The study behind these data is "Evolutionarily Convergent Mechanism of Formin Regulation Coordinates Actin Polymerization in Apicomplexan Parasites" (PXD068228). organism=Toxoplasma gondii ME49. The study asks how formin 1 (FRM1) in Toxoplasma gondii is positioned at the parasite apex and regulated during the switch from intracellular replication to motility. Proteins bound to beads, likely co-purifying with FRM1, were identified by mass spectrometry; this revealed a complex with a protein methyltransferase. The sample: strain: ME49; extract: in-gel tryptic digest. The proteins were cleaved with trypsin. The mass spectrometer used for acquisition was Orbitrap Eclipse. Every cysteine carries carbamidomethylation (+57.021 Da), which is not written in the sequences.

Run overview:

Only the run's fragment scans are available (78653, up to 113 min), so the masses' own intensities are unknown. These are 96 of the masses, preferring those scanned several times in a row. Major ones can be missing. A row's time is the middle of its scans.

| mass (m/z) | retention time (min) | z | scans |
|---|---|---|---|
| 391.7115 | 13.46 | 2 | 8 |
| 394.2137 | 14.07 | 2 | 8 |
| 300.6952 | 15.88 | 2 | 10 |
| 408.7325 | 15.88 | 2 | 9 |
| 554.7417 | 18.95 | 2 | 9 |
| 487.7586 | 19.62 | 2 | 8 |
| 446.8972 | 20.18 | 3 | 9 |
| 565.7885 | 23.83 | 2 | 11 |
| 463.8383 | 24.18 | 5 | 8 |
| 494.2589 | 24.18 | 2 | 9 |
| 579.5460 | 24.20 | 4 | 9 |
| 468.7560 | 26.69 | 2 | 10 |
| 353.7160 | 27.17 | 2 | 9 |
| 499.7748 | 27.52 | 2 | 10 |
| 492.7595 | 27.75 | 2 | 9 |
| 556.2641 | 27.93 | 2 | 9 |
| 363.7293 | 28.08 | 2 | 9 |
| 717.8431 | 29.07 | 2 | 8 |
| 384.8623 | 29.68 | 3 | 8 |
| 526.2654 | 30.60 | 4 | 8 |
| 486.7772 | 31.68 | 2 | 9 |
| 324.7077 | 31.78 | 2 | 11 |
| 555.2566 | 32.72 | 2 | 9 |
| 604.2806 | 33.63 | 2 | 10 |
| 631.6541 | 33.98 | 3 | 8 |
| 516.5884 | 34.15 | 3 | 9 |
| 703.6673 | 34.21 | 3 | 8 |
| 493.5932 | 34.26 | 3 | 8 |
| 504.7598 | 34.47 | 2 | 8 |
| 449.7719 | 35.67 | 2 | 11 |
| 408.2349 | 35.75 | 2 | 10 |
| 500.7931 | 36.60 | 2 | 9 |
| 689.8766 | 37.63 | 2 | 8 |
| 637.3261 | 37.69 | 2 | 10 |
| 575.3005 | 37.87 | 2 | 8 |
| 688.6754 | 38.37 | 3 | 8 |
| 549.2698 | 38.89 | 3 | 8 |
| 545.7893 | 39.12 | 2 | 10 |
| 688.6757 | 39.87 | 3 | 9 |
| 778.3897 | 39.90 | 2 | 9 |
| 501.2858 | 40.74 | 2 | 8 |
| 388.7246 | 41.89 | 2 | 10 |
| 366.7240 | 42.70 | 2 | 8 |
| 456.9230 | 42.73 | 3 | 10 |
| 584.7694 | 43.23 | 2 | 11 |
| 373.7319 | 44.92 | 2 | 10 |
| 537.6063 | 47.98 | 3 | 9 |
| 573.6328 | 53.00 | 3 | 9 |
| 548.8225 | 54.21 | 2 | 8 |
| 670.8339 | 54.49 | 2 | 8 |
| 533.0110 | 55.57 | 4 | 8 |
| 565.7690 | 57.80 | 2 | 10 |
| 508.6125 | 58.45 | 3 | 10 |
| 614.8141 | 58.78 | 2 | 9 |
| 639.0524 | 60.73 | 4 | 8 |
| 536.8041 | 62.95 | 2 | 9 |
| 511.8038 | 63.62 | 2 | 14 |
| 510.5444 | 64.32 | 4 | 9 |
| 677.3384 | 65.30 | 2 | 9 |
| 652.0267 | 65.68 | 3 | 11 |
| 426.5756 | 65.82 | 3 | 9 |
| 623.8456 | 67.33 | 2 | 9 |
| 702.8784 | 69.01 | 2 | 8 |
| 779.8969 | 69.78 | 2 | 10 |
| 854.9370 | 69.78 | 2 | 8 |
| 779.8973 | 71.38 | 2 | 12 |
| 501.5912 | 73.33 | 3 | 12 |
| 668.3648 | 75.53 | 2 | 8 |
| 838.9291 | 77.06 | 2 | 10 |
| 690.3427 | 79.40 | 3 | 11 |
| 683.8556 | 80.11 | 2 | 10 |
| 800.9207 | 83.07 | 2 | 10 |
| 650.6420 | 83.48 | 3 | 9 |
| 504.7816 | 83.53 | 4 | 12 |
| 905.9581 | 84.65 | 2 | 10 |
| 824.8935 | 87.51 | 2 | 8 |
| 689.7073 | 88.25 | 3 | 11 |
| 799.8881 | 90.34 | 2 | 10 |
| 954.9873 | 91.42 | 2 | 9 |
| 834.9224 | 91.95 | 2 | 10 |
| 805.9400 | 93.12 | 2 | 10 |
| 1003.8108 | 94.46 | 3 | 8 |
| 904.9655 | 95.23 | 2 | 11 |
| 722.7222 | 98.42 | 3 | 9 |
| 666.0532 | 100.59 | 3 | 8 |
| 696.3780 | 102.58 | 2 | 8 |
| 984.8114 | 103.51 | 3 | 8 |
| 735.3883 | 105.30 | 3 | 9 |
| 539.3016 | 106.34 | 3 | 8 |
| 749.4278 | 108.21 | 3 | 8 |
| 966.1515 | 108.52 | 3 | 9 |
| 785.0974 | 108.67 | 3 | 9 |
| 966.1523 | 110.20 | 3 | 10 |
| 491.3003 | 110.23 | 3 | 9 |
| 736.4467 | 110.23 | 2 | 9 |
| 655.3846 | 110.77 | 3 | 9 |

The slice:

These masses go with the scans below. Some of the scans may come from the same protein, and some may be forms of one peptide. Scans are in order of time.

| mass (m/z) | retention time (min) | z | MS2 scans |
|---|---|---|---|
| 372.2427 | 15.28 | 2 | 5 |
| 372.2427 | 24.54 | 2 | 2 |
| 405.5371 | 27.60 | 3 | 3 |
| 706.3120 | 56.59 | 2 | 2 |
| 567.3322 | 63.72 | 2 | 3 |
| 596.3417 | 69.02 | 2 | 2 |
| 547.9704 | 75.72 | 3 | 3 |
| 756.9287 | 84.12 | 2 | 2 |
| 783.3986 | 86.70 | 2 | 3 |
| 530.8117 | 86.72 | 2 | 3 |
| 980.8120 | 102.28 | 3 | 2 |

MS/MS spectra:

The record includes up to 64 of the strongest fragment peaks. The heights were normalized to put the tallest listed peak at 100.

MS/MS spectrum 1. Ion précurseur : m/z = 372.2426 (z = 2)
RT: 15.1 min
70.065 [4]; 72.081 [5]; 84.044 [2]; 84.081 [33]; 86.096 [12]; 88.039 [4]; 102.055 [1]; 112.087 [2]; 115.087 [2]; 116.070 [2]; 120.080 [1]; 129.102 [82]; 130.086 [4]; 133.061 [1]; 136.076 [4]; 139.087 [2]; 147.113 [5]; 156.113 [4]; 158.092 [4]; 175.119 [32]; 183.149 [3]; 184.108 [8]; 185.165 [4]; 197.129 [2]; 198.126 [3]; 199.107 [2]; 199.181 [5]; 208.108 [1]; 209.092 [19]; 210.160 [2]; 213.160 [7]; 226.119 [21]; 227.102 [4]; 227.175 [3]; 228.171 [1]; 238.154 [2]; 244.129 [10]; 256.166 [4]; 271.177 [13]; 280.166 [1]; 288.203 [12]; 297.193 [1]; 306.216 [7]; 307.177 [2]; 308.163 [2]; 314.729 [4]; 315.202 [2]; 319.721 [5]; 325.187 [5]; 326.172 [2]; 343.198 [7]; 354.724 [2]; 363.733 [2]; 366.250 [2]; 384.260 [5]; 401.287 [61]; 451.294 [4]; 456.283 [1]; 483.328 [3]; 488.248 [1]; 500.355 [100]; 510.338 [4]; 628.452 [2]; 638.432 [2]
Peptide matches:
#1 AATVILR (confidence 0.90)
Protein: T-complex protein 1 subunit alpha (TGME49_229990, A0A125YJ02)
Fragment matches: 72.081 [imm. V] | 86.096 [imm. L/I] | 112.087 [imm. R-NH3] | 115.087 [a2] | 158.092 [y1-NH3] | 175.119 [y1] | 185.165 [int(VI-CO)] | 199.181 [int(IL-CO)] | 213.160 [int(VI)] | 226.119 [b3-H2O] | 227.175 [int(IL)] | 244.129 [b3] | 271.177 [y2-NH3] | 288.203 [y2] | 315.202 [a4] | 325.187 [b4-H2O] | 343.198 [b4] | 363.733 [parent-NH3++] | 384.260 [y3-NH3] | 401.287 [y3] | 456.283 [b5] | 483.328 [y4-NH3] | 500.355 [y4]

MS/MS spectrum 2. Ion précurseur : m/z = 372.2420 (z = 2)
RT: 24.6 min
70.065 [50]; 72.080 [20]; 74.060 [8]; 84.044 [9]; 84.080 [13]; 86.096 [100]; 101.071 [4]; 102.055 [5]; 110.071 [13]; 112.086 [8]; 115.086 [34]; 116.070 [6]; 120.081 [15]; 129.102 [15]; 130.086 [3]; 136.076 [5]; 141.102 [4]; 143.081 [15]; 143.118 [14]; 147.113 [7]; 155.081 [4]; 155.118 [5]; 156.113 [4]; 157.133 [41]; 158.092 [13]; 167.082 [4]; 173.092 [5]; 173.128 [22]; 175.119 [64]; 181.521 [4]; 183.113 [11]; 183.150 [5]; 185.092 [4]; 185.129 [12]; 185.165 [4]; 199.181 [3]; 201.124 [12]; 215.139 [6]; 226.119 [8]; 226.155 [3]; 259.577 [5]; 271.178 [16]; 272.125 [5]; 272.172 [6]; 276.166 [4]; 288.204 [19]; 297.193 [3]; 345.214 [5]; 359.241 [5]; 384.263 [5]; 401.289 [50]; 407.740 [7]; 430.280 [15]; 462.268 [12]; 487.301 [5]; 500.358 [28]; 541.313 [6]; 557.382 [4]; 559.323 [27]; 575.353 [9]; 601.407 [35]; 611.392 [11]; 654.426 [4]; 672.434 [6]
Same precursor as scan 1, but 10 min later. Shared peaks include that scan's y1, y2, y3 and y4.
Peptide matches:
#1 AATVILR (confidence 0.99)
Protein: T-complex protein 1 subunit alpha (TGME49_229990, A0A125YJ02)
Fragment matches: 72.080 [imm. V] | 74.060 [imm. T] | 86.096 [imm. L/I] | 112.086 [imm. R-NH3] | 115.086 [a2] | 143.081 [b2] | 155.081 [int(AT-H2O)] | 158.092 [y1-NH3] | 173.092 [int(AT)] | 173.128 [int(TV-CO)] | 175.119 [y1] | 183.113 [int(TV-H2O)] | 201.124 [int(TV)] | 226.119 [b3-H2O] | 271.178 [y2-NH3] | 288.204 [y2] | 384.263 [y3-NH3] | 401.289 [y3] | 500.358 [y4] | 601.407 [y5] | 654.426 [y6-H2O] | 672.434 [y6]

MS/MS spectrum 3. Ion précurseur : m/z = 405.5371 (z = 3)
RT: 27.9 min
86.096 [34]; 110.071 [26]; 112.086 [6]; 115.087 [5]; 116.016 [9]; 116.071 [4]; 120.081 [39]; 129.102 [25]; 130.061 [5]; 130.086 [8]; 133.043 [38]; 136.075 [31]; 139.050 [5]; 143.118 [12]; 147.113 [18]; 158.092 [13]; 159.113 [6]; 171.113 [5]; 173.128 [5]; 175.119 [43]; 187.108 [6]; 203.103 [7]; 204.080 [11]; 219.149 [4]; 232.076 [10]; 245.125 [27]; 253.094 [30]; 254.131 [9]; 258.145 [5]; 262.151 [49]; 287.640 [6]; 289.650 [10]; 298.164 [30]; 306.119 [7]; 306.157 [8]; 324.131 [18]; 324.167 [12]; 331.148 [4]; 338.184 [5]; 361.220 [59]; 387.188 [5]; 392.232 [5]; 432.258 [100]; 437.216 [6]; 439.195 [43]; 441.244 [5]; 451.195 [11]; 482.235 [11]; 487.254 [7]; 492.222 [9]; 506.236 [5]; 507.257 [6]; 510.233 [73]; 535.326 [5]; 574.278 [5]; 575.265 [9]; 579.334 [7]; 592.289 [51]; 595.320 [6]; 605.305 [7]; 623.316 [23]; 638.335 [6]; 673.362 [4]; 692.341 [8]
Peptide matches:
#1 SVHDALCAVSR (confidence 0.99)
Protein: T-complex protein 1 subunit alpha (TGME49_229990, A0A125YJ02)
Fragment matches: 86.096 [imm. L/I] | 110.071 [imm. H] | 112.086 [imm. R-NH3] | 133.043 [imm. C(cam)] | 143.118 [int(AV-CO)] | 158.092 [y1-NH3] | 159.113 [a2] | 171.113 [int(AV)] | 175.119 [y1] | 187.108 [b2] | 204.080 [int(CA-CO)] | 232.076 [int(CA)] | 245.125 [y2-NH3] | 253.094 [int(HD)] | 258.145 [int(AVS)] | 262.151 [y2] | 287.640 [y5-H2O++] | 306.157 [b3-H2O] | 324.131 [int(HDA)] | 324.167 [b3] | 361.220 [y3] | 432.258 [y4] | 437.216 [y8-H2O++] | 439.195 [b4] | 482.235 [a5] | 492.222 [b5-H2O] | 506.236 [y9-NH3++] | 510.233 [b5] | 574.278 [y5-H2O] | 575.265 [y5-NH3] | 592.289 [y5] | 595.320 [a6] | 605.305 [b6-H2O] | 623.316 [b6]

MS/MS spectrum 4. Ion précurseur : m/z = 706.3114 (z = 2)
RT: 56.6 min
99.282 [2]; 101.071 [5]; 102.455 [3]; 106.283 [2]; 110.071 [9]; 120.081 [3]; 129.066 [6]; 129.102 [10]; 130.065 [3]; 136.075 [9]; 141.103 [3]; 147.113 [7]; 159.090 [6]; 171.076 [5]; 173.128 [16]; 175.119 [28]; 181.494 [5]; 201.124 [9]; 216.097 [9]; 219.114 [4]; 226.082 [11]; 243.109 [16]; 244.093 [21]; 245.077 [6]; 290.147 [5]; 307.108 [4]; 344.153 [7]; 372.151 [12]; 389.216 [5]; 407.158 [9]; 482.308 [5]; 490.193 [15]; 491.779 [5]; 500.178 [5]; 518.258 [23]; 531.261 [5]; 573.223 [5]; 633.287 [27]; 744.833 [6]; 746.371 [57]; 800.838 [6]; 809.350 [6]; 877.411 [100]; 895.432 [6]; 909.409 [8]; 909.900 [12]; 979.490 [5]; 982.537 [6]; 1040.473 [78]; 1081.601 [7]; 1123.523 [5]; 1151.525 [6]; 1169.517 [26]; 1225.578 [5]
Peptide matches:
#1 GANEYMLDEVDR (confidence 0.99)
Protein: T-complex protein 1 subunit alpha (TGME49_229990, A0A125YJ02)
Fragment matches: 101.071 [a2] | 129.066 [b2] | 136.075 [imm. Y] | 175.119 [y1] | 216.097 [int(NE-CO)] | 226.082 [b3-NH3] | 243.109 [b3] | 244.093 [int(NE)] | 245.077 [int(DE)] | 290.147 [y2] | 372.151 [b4] | 389.216 [y3] | 407.158 [int(NEY)] | 518.258 [y4] | 633.287 [y5] | 746.371 [y6] | 877.411 [y7] | 1040.473 [y8] | 1169.517 [y9]

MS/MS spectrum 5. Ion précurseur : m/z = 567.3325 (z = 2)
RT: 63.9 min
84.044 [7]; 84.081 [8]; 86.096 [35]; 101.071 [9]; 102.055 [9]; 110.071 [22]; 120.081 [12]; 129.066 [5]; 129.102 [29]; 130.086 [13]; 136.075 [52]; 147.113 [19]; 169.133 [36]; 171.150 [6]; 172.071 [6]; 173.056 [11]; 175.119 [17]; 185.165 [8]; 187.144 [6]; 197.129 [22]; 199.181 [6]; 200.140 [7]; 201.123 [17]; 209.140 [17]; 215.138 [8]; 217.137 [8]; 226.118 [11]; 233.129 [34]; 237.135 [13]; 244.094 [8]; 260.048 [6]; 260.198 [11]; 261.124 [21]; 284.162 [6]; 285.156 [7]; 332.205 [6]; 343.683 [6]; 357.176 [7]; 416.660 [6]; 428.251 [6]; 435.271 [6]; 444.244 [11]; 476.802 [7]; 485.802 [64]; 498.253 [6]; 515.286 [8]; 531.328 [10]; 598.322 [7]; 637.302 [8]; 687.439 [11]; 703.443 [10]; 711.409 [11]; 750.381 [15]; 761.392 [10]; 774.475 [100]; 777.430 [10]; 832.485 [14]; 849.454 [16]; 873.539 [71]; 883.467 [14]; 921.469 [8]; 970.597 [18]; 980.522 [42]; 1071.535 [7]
Peptide matches:
#1 YPVSSINIIK (confidence 0.99)
Protein: T-complex protein 1 subunit alpha (TGME49_229990, A0A125YJ02)
Fragment matches: 84.081 [imm. K-NH3] | 86.096 [imm. L/I] | 129.102 [y1-H2O] | 130.086 [y1-NH3] | 136.075 [imm. Y] | 147.113 [y1] | 169.133 [int(PV-CO)] | 197.129 [int(PV)] | 201.123 [int(SI)] | 233.129 [a2] | 260.198 [y2] | 261.124 [b2] | 284.162 [int(PVS)] | 428.251 [int(SINI)] | 476.802 [y9-H2O++] | 485.802 [y9++] | 598.322 [int(PVSSIN)] | 687.439 [y6] | 761.392 [b7] | 774.475 [y7] | 873.539 [y8] | 970.597 [y9]

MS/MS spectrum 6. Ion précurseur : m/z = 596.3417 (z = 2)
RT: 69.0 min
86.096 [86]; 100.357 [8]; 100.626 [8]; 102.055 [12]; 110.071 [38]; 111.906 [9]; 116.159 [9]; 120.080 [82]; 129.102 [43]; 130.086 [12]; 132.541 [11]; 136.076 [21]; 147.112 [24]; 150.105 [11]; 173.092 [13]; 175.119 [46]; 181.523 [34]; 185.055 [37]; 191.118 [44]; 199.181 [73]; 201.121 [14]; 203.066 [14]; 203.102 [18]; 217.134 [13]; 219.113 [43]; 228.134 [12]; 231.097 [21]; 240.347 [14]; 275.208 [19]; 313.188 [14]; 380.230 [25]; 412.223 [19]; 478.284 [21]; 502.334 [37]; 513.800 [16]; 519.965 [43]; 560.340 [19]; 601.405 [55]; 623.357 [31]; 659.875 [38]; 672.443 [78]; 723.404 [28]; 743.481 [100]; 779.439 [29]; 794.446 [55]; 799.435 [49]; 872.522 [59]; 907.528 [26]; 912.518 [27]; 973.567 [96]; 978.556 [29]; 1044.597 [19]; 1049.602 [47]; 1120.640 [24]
Peptide matches:
#1 FATEAAVTILR (confidence 0.99)
Protein: T-complex protein 1 subunit alpha (TGME49_229990, A0A125YJ02)
Fragment matches: 86.096 [imm. L/I] | 102.055 [imm. E] | 120.080 [imm. F] | 173.092 [int(AT)] | 175.119 [y1] | 191.118 [a2] | 201.121 [int(VT)] | 203.102 [int(TE-CO)] | 219.113 [b2] | 231.097 [int(TE)] | 478.284 [y9-H2O++] | 502.334 [y4] | 513.800 [y10-H2O++] | 601.405 [y5] | 672.443 [y6] | 743.481 [y7] | 872.522 [y8] | 973.567 [y9] | 1044.597 [y10]

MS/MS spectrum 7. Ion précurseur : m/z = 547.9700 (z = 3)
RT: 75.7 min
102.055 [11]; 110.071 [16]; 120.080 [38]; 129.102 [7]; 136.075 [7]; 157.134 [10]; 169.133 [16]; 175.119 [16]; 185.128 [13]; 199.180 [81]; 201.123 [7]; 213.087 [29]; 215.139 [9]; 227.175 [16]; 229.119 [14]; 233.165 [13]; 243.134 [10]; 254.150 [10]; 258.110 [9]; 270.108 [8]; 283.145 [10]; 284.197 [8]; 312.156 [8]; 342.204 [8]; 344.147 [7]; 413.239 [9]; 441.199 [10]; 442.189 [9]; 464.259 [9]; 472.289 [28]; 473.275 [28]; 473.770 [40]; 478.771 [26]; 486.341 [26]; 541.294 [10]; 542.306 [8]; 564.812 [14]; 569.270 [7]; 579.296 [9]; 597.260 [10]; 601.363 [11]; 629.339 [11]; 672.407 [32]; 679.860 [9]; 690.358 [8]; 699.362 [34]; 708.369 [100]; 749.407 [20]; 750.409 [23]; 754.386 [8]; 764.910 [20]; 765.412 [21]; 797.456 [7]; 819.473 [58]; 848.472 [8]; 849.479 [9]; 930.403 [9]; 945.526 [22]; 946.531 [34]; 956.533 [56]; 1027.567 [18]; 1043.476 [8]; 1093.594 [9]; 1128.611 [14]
Peptide matches:
#1 LIGTETAHFADLVVR (confidence 0.99)
Protein: T-complex protein 1 subunit alpha (TGME49_229990, A0A125YJ02)
Fragment matches: 102.055 [imm. E] | 110.071 [imm. H] | 120.080 [imm. F] | 175.119 [y1] | 199.180 [a2] | 201.123 [int(DL-CO)] | 227.175 [b2] | 229.119 [int(DL)] | 284.197 [b3] | 478.771 [y8++] | 486.341 [y4] | 564.812 [y10++] | 601.363 [y5] | 629.339 [y11++] | 672.407 [y6] | 679.860 [y12++] | 699.362 [y13-H2O++] | 708.369 [y13++] | 764.910 [y14++] | 765.412 [y14++ isotope] | 819.473 [y7] | 956.533 [y8] | 1027.567 [y9] | 1128.611 [y10]
Probable second peptide in the scan: LAVEQPDVEIFPVGIHGTHK (4+, m/z 547.30): 185.128 [b2] | 413.239 [b4] | 579.296 [y5] | 749.407 [y7] | 848.472 [y8] | 945.526 [y9]

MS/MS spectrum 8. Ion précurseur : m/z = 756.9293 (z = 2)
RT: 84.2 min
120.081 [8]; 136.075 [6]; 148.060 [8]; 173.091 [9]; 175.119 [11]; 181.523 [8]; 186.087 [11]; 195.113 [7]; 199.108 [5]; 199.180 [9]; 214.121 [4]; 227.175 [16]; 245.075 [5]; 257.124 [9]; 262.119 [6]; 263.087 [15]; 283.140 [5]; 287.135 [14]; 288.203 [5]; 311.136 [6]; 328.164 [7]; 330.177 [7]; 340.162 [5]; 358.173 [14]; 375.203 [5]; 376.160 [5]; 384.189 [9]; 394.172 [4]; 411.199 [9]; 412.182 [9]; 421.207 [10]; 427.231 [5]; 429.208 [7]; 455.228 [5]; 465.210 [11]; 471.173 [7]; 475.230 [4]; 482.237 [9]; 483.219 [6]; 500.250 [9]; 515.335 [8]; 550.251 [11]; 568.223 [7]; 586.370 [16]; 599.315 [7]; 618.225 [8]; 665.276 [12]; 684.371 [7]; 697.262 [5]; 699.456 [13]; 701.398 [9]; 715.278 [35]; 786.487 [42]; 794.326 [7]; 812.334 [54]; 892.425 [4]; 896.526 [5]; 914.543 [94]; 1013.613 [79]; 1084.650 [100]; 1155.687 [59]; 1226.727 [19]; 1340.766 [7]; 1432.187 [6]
Peptide matches:
#1 TANAAAVQSIANILR (confidence 0.99)
Protein: T-complex protein 1 subunit alpha (TGME49_229990, A0A125YJ02)
Fragment matches: 173.091 [b2] | 175.119 [y1] | 186.087 [int(AN)] | 199.180 [int(IL-CO)] | 214.121 [int(AAA)] | 227.175 [int(IL)] | 257.124 [int(ANA)] | 287.135 [b3] | 288.203 [y2] | 328.164 [int(ANAA)] | 330.177 [a4] | 340.162 [b4-H2O] | 358.173 [b4] | 411.199 [b5-H2O] | 412.182 [b5-NH3] | 429.208 [b5] | 482.237 [b6-H2O] | 483.219 [b6-NH3] | 500.250 [b6] | 515.335 [y4] | 586.370 [y5] | 599.315 [b7] | 699.456 [y6] | 786.487 [y7] | 896.526 [y8-H2O] | 914.543 [y8] | 1013.613 [y9] | 1084.650 [y10] | 1155.687 [y11] | 1226.727 [y12] | 1340.766 [y13]

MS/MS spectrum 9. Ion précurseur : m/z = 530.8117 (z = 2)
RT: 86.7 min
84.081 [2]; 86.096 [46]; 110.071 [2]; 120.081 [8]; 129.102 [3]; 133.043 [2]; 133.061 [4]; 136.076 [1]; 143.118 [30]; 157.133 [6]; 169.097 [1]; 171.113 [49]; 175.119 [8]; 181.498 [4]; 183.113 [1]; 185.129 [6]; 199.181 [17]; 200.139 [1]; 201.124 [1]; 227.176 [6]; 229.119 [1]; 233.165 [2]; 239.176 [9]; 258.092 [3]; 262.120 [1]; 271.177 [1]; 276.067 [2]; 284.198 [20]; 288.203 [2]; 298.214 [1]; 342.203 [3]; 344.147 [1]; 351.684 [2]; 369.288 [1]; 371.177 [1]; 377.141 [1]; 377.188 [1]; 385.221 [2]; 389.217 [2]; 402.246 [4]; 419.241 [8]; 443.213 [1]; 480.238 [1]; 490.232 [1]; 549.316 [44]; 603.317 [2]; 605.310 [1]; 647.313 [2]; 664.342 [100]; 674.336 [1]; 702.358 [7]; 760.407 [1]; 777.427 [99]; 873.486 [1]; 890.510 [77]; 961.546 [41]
Peptide matches:
#1 VALLDFNLR (confidence 0.99)
Protein: T-complex protein 1 subunit alpha (TGME49_229990, A0A125YJ02)
Fragment matches: 86.096 [imm. L/I] | 120.081 [imm. F] | 143.118 [a2] | 157.133 [int(AL-CO)] | 171.113 [b2] | 175.119 [y1] | 185.129 [int(AL)] | 199.181 [int(LL-CO)] | 201.124 [int(LD-CO)] | 227.176 [int(LL)] | 229.119 [int(LD)] | 262.120 [int(FN)] | 271.177 [y2-NH3] | 284.198 [b3] | 288.203 [y2] | 298.214 [int(ALL)] | 342.203 [int(LLD)] | 385.221 [y3-NH3] | 389.217 [y6++] | 402.246 [y3] | 490.232 [int(LDFN)] | 549.316 [y4] | 647.313 [y5-NH3] | 664.342 [y5] | 760.407 [y6-NH3] | 777.427 [y6] | 873.486 [y7-NH3] | 890.510 [y7] | 961.546 [y8]

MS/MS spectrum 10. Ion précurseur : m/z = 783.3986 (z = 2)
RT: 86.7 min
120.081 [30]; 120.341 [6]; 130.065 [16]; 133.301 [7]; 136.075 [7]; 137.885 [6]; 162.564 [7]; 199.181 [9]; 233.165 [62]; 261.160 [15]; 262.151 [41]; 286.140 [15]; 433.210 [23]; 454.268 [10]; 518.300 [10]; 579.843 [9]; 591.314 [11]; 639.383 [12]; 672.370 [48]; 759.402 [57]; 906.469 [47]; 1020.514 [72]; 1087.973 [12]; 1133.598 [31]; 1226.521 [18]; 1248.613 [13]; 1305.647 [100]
Peptide matches:
#1 FIGDINFSPVVDSR (confidence 0.99)
Protein: a variant or close relative of Aspartic protease 1 (ASP1, Q6PTV2)
Fragment matches: 120.081 [imm. F] | 233.165 [a2] | 261.160 [b2] | 262.151 [y2] | 286.140 [int(IGD)] | 433.210 [b4] | 672.370 [y6] | 759.402 [y7] | 906.469 [y8] | 1020.514 [y9] | 1133.598 [y10] | 1305.647 [y12]

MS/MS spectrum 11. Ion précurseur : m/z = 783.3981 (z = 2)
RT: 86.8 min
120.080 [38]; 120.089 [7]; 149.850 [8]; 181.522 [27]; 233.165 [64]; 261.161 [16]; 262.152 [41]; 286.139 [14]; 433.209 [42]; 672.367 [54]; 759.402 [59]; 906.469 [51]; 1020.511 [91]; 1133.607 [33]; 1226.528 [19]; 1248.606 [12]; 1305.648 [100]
Same precursor as scan 10 and at about the same time. Recurring here: scan 10's b4, y2, y6, y7, y8, y9, y10 and y12.
Peptide matches:
#1 FIGDINFSPVVDSR (confidence 0.90)
Protein: a variant or close relative of Aspartic protease 1 (ASP1, Q6PTV2)
Fragment matches: 120.080 [imm. F] | 233.165 [a2] | 261.161 [b2] | 262.152 [y2] | 286.139 [int(IGD)] | 433.209 [b4] | 672.367 [y6] | 759.402 [y7] | 906.469 [y8] | 1020.511 [y9] | 1133.607 [y10] | 1305.648 [y12]

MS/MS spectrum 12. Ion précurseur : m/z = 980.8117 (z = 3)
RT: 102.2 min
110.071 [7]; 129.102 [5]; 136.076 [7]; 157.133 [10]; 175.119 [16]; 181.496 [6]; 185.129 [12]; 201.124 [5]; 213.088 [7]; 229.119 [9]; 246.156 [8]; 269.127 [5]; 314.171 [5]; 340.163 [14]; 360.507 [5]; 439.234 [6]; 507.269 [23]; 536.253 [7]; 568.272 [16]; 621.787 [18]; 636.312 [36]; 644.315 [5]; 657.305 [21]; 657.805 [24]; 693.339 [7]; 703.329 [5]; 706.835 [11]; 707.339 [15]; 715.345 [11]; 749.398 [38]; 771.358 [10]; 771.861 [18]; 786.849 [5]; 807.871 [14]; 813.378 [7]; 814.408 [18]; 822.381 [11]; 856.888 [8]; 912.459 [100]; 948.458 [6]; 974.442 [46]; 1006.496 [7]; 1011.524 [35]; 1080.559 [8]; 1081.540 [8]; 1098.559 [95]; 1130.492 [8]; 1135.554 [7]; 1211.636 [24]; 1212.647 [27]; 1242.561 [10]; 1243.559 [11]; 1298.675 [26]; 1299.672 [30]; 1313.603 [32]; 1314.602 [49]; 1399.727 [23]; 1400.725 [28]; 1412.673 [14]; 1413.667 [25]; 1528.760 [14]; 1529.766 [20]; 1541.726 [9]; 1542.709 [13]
Peptide matches:
#1 ALEYTHVCPGGGAVETSLSVYLENFAR (confidence 0.99)
Protein: T-complex protein 1 subunit alpha (TGME49_229990, A0A125YJ02)
Fragment matches: 110.071 [imm. H] | 136.076 [imm. Y] | 157.133 [a2] | 175.119 [y1] | 185.129 [b2] | 201.124 [int(SL)] | 229.119 [int(VE)] | 246.156 [y2] | 269.127 [int(PGGG)] | 314.171 [b3] | 340.163 [int(PGGGA)] | 439.234 [int(PGGGAV)] | 507.269 [y4] | 536.253 [b9++] | 621.787 [b12++] | 636.312 [y5] | 657.305 [b13++] | 657.805 [b13++ isotope] | 706.835 [b14++] | 707.339 [b14++ isotope] | 715.345 [b6] | 749.398 [y6] | 771.358 [b15++] | 771.861 [b15++ isotope] | 814.408 [b7] | 912.459 [y7] | 974.442 [b8] | 1011.524 [y8] | 1080.559 [y9-H2O] | 1081.540 [y9-NH3] | 1098.559 [y9] | 1211.636 [y10] | 1212.647 [y10 isotope] | 1242.561 [b12] | 1243.559 [b12 isotope] | 1298.675 [y11] | 1299.672 [y11 isotope] | 1313.603 [b13] | 1314.602 [b13 isotope] | 1399.727 [y12] | 1400.725 [y12 isotope] | 1412.673 [b14] | 1528.760 [y13] | 1529.766 [y13 isotope] | 1541.726 [b15]

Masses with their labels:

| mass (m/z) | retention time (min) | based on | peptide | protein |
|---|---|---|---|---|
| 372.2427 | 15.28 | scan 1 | AATVILR | T-complex protein 1 subunit alpha (A0A125YJ02) |
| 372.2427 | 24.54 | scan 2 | AATVILR | T-complex protein 1 subunit alpha (A0A125YJ02) |
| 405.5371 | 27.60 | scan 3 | SVHDALCAVSR | T-complex protein 1 subunit alpha (A0A125YJ02) |
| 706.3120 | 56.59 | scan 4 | GANEYMLDEVDR | T-complex protein 1 subunit alpha (A0A125YJ02) |
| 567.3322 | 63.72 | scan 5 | YPVSSINIIK | T-complex protein 1 subunit alpha (A0A125YJ02) |
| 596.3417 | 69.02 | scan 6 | FATEAAVTILR | T-complex protein 1 subunit alpha (A0A125YJ02) |
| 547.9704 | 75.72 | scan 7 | LIGTETAHFADLVVR | T-complex protein 1 subunit alpha (A0A125YJ02) |
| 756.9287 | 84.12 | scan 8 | TANAAAVQSIANILR | T-complex protein 1 subunit alpha (A0A125YJ02) |
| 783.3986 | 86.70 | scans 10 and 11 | FIGDINFSPVVDSR | a variant or close relative of ASP1 |
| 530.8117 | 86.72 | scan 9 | VALLDFNLR | T-complex protein 1 subunit alpha (A0A125YJ02) |
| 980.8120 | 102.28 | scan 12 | ALEYTHVCPGGGAVETSLSVYLENFAR | T-complex protein 1 subunit alpha (A0A125YJ02) |

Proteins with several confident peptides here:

- Scans 1, 2, 3, 4, 5, 6, 7, 8, 9 and 12: 9 peptides of T-complex protein 1 subunit alpha (TGME49_229990, A0A125YJ02). These scans cover residues 17-31, 158-172, 188-197, 232-240, 370-426 and 520-530 of its 548 residues.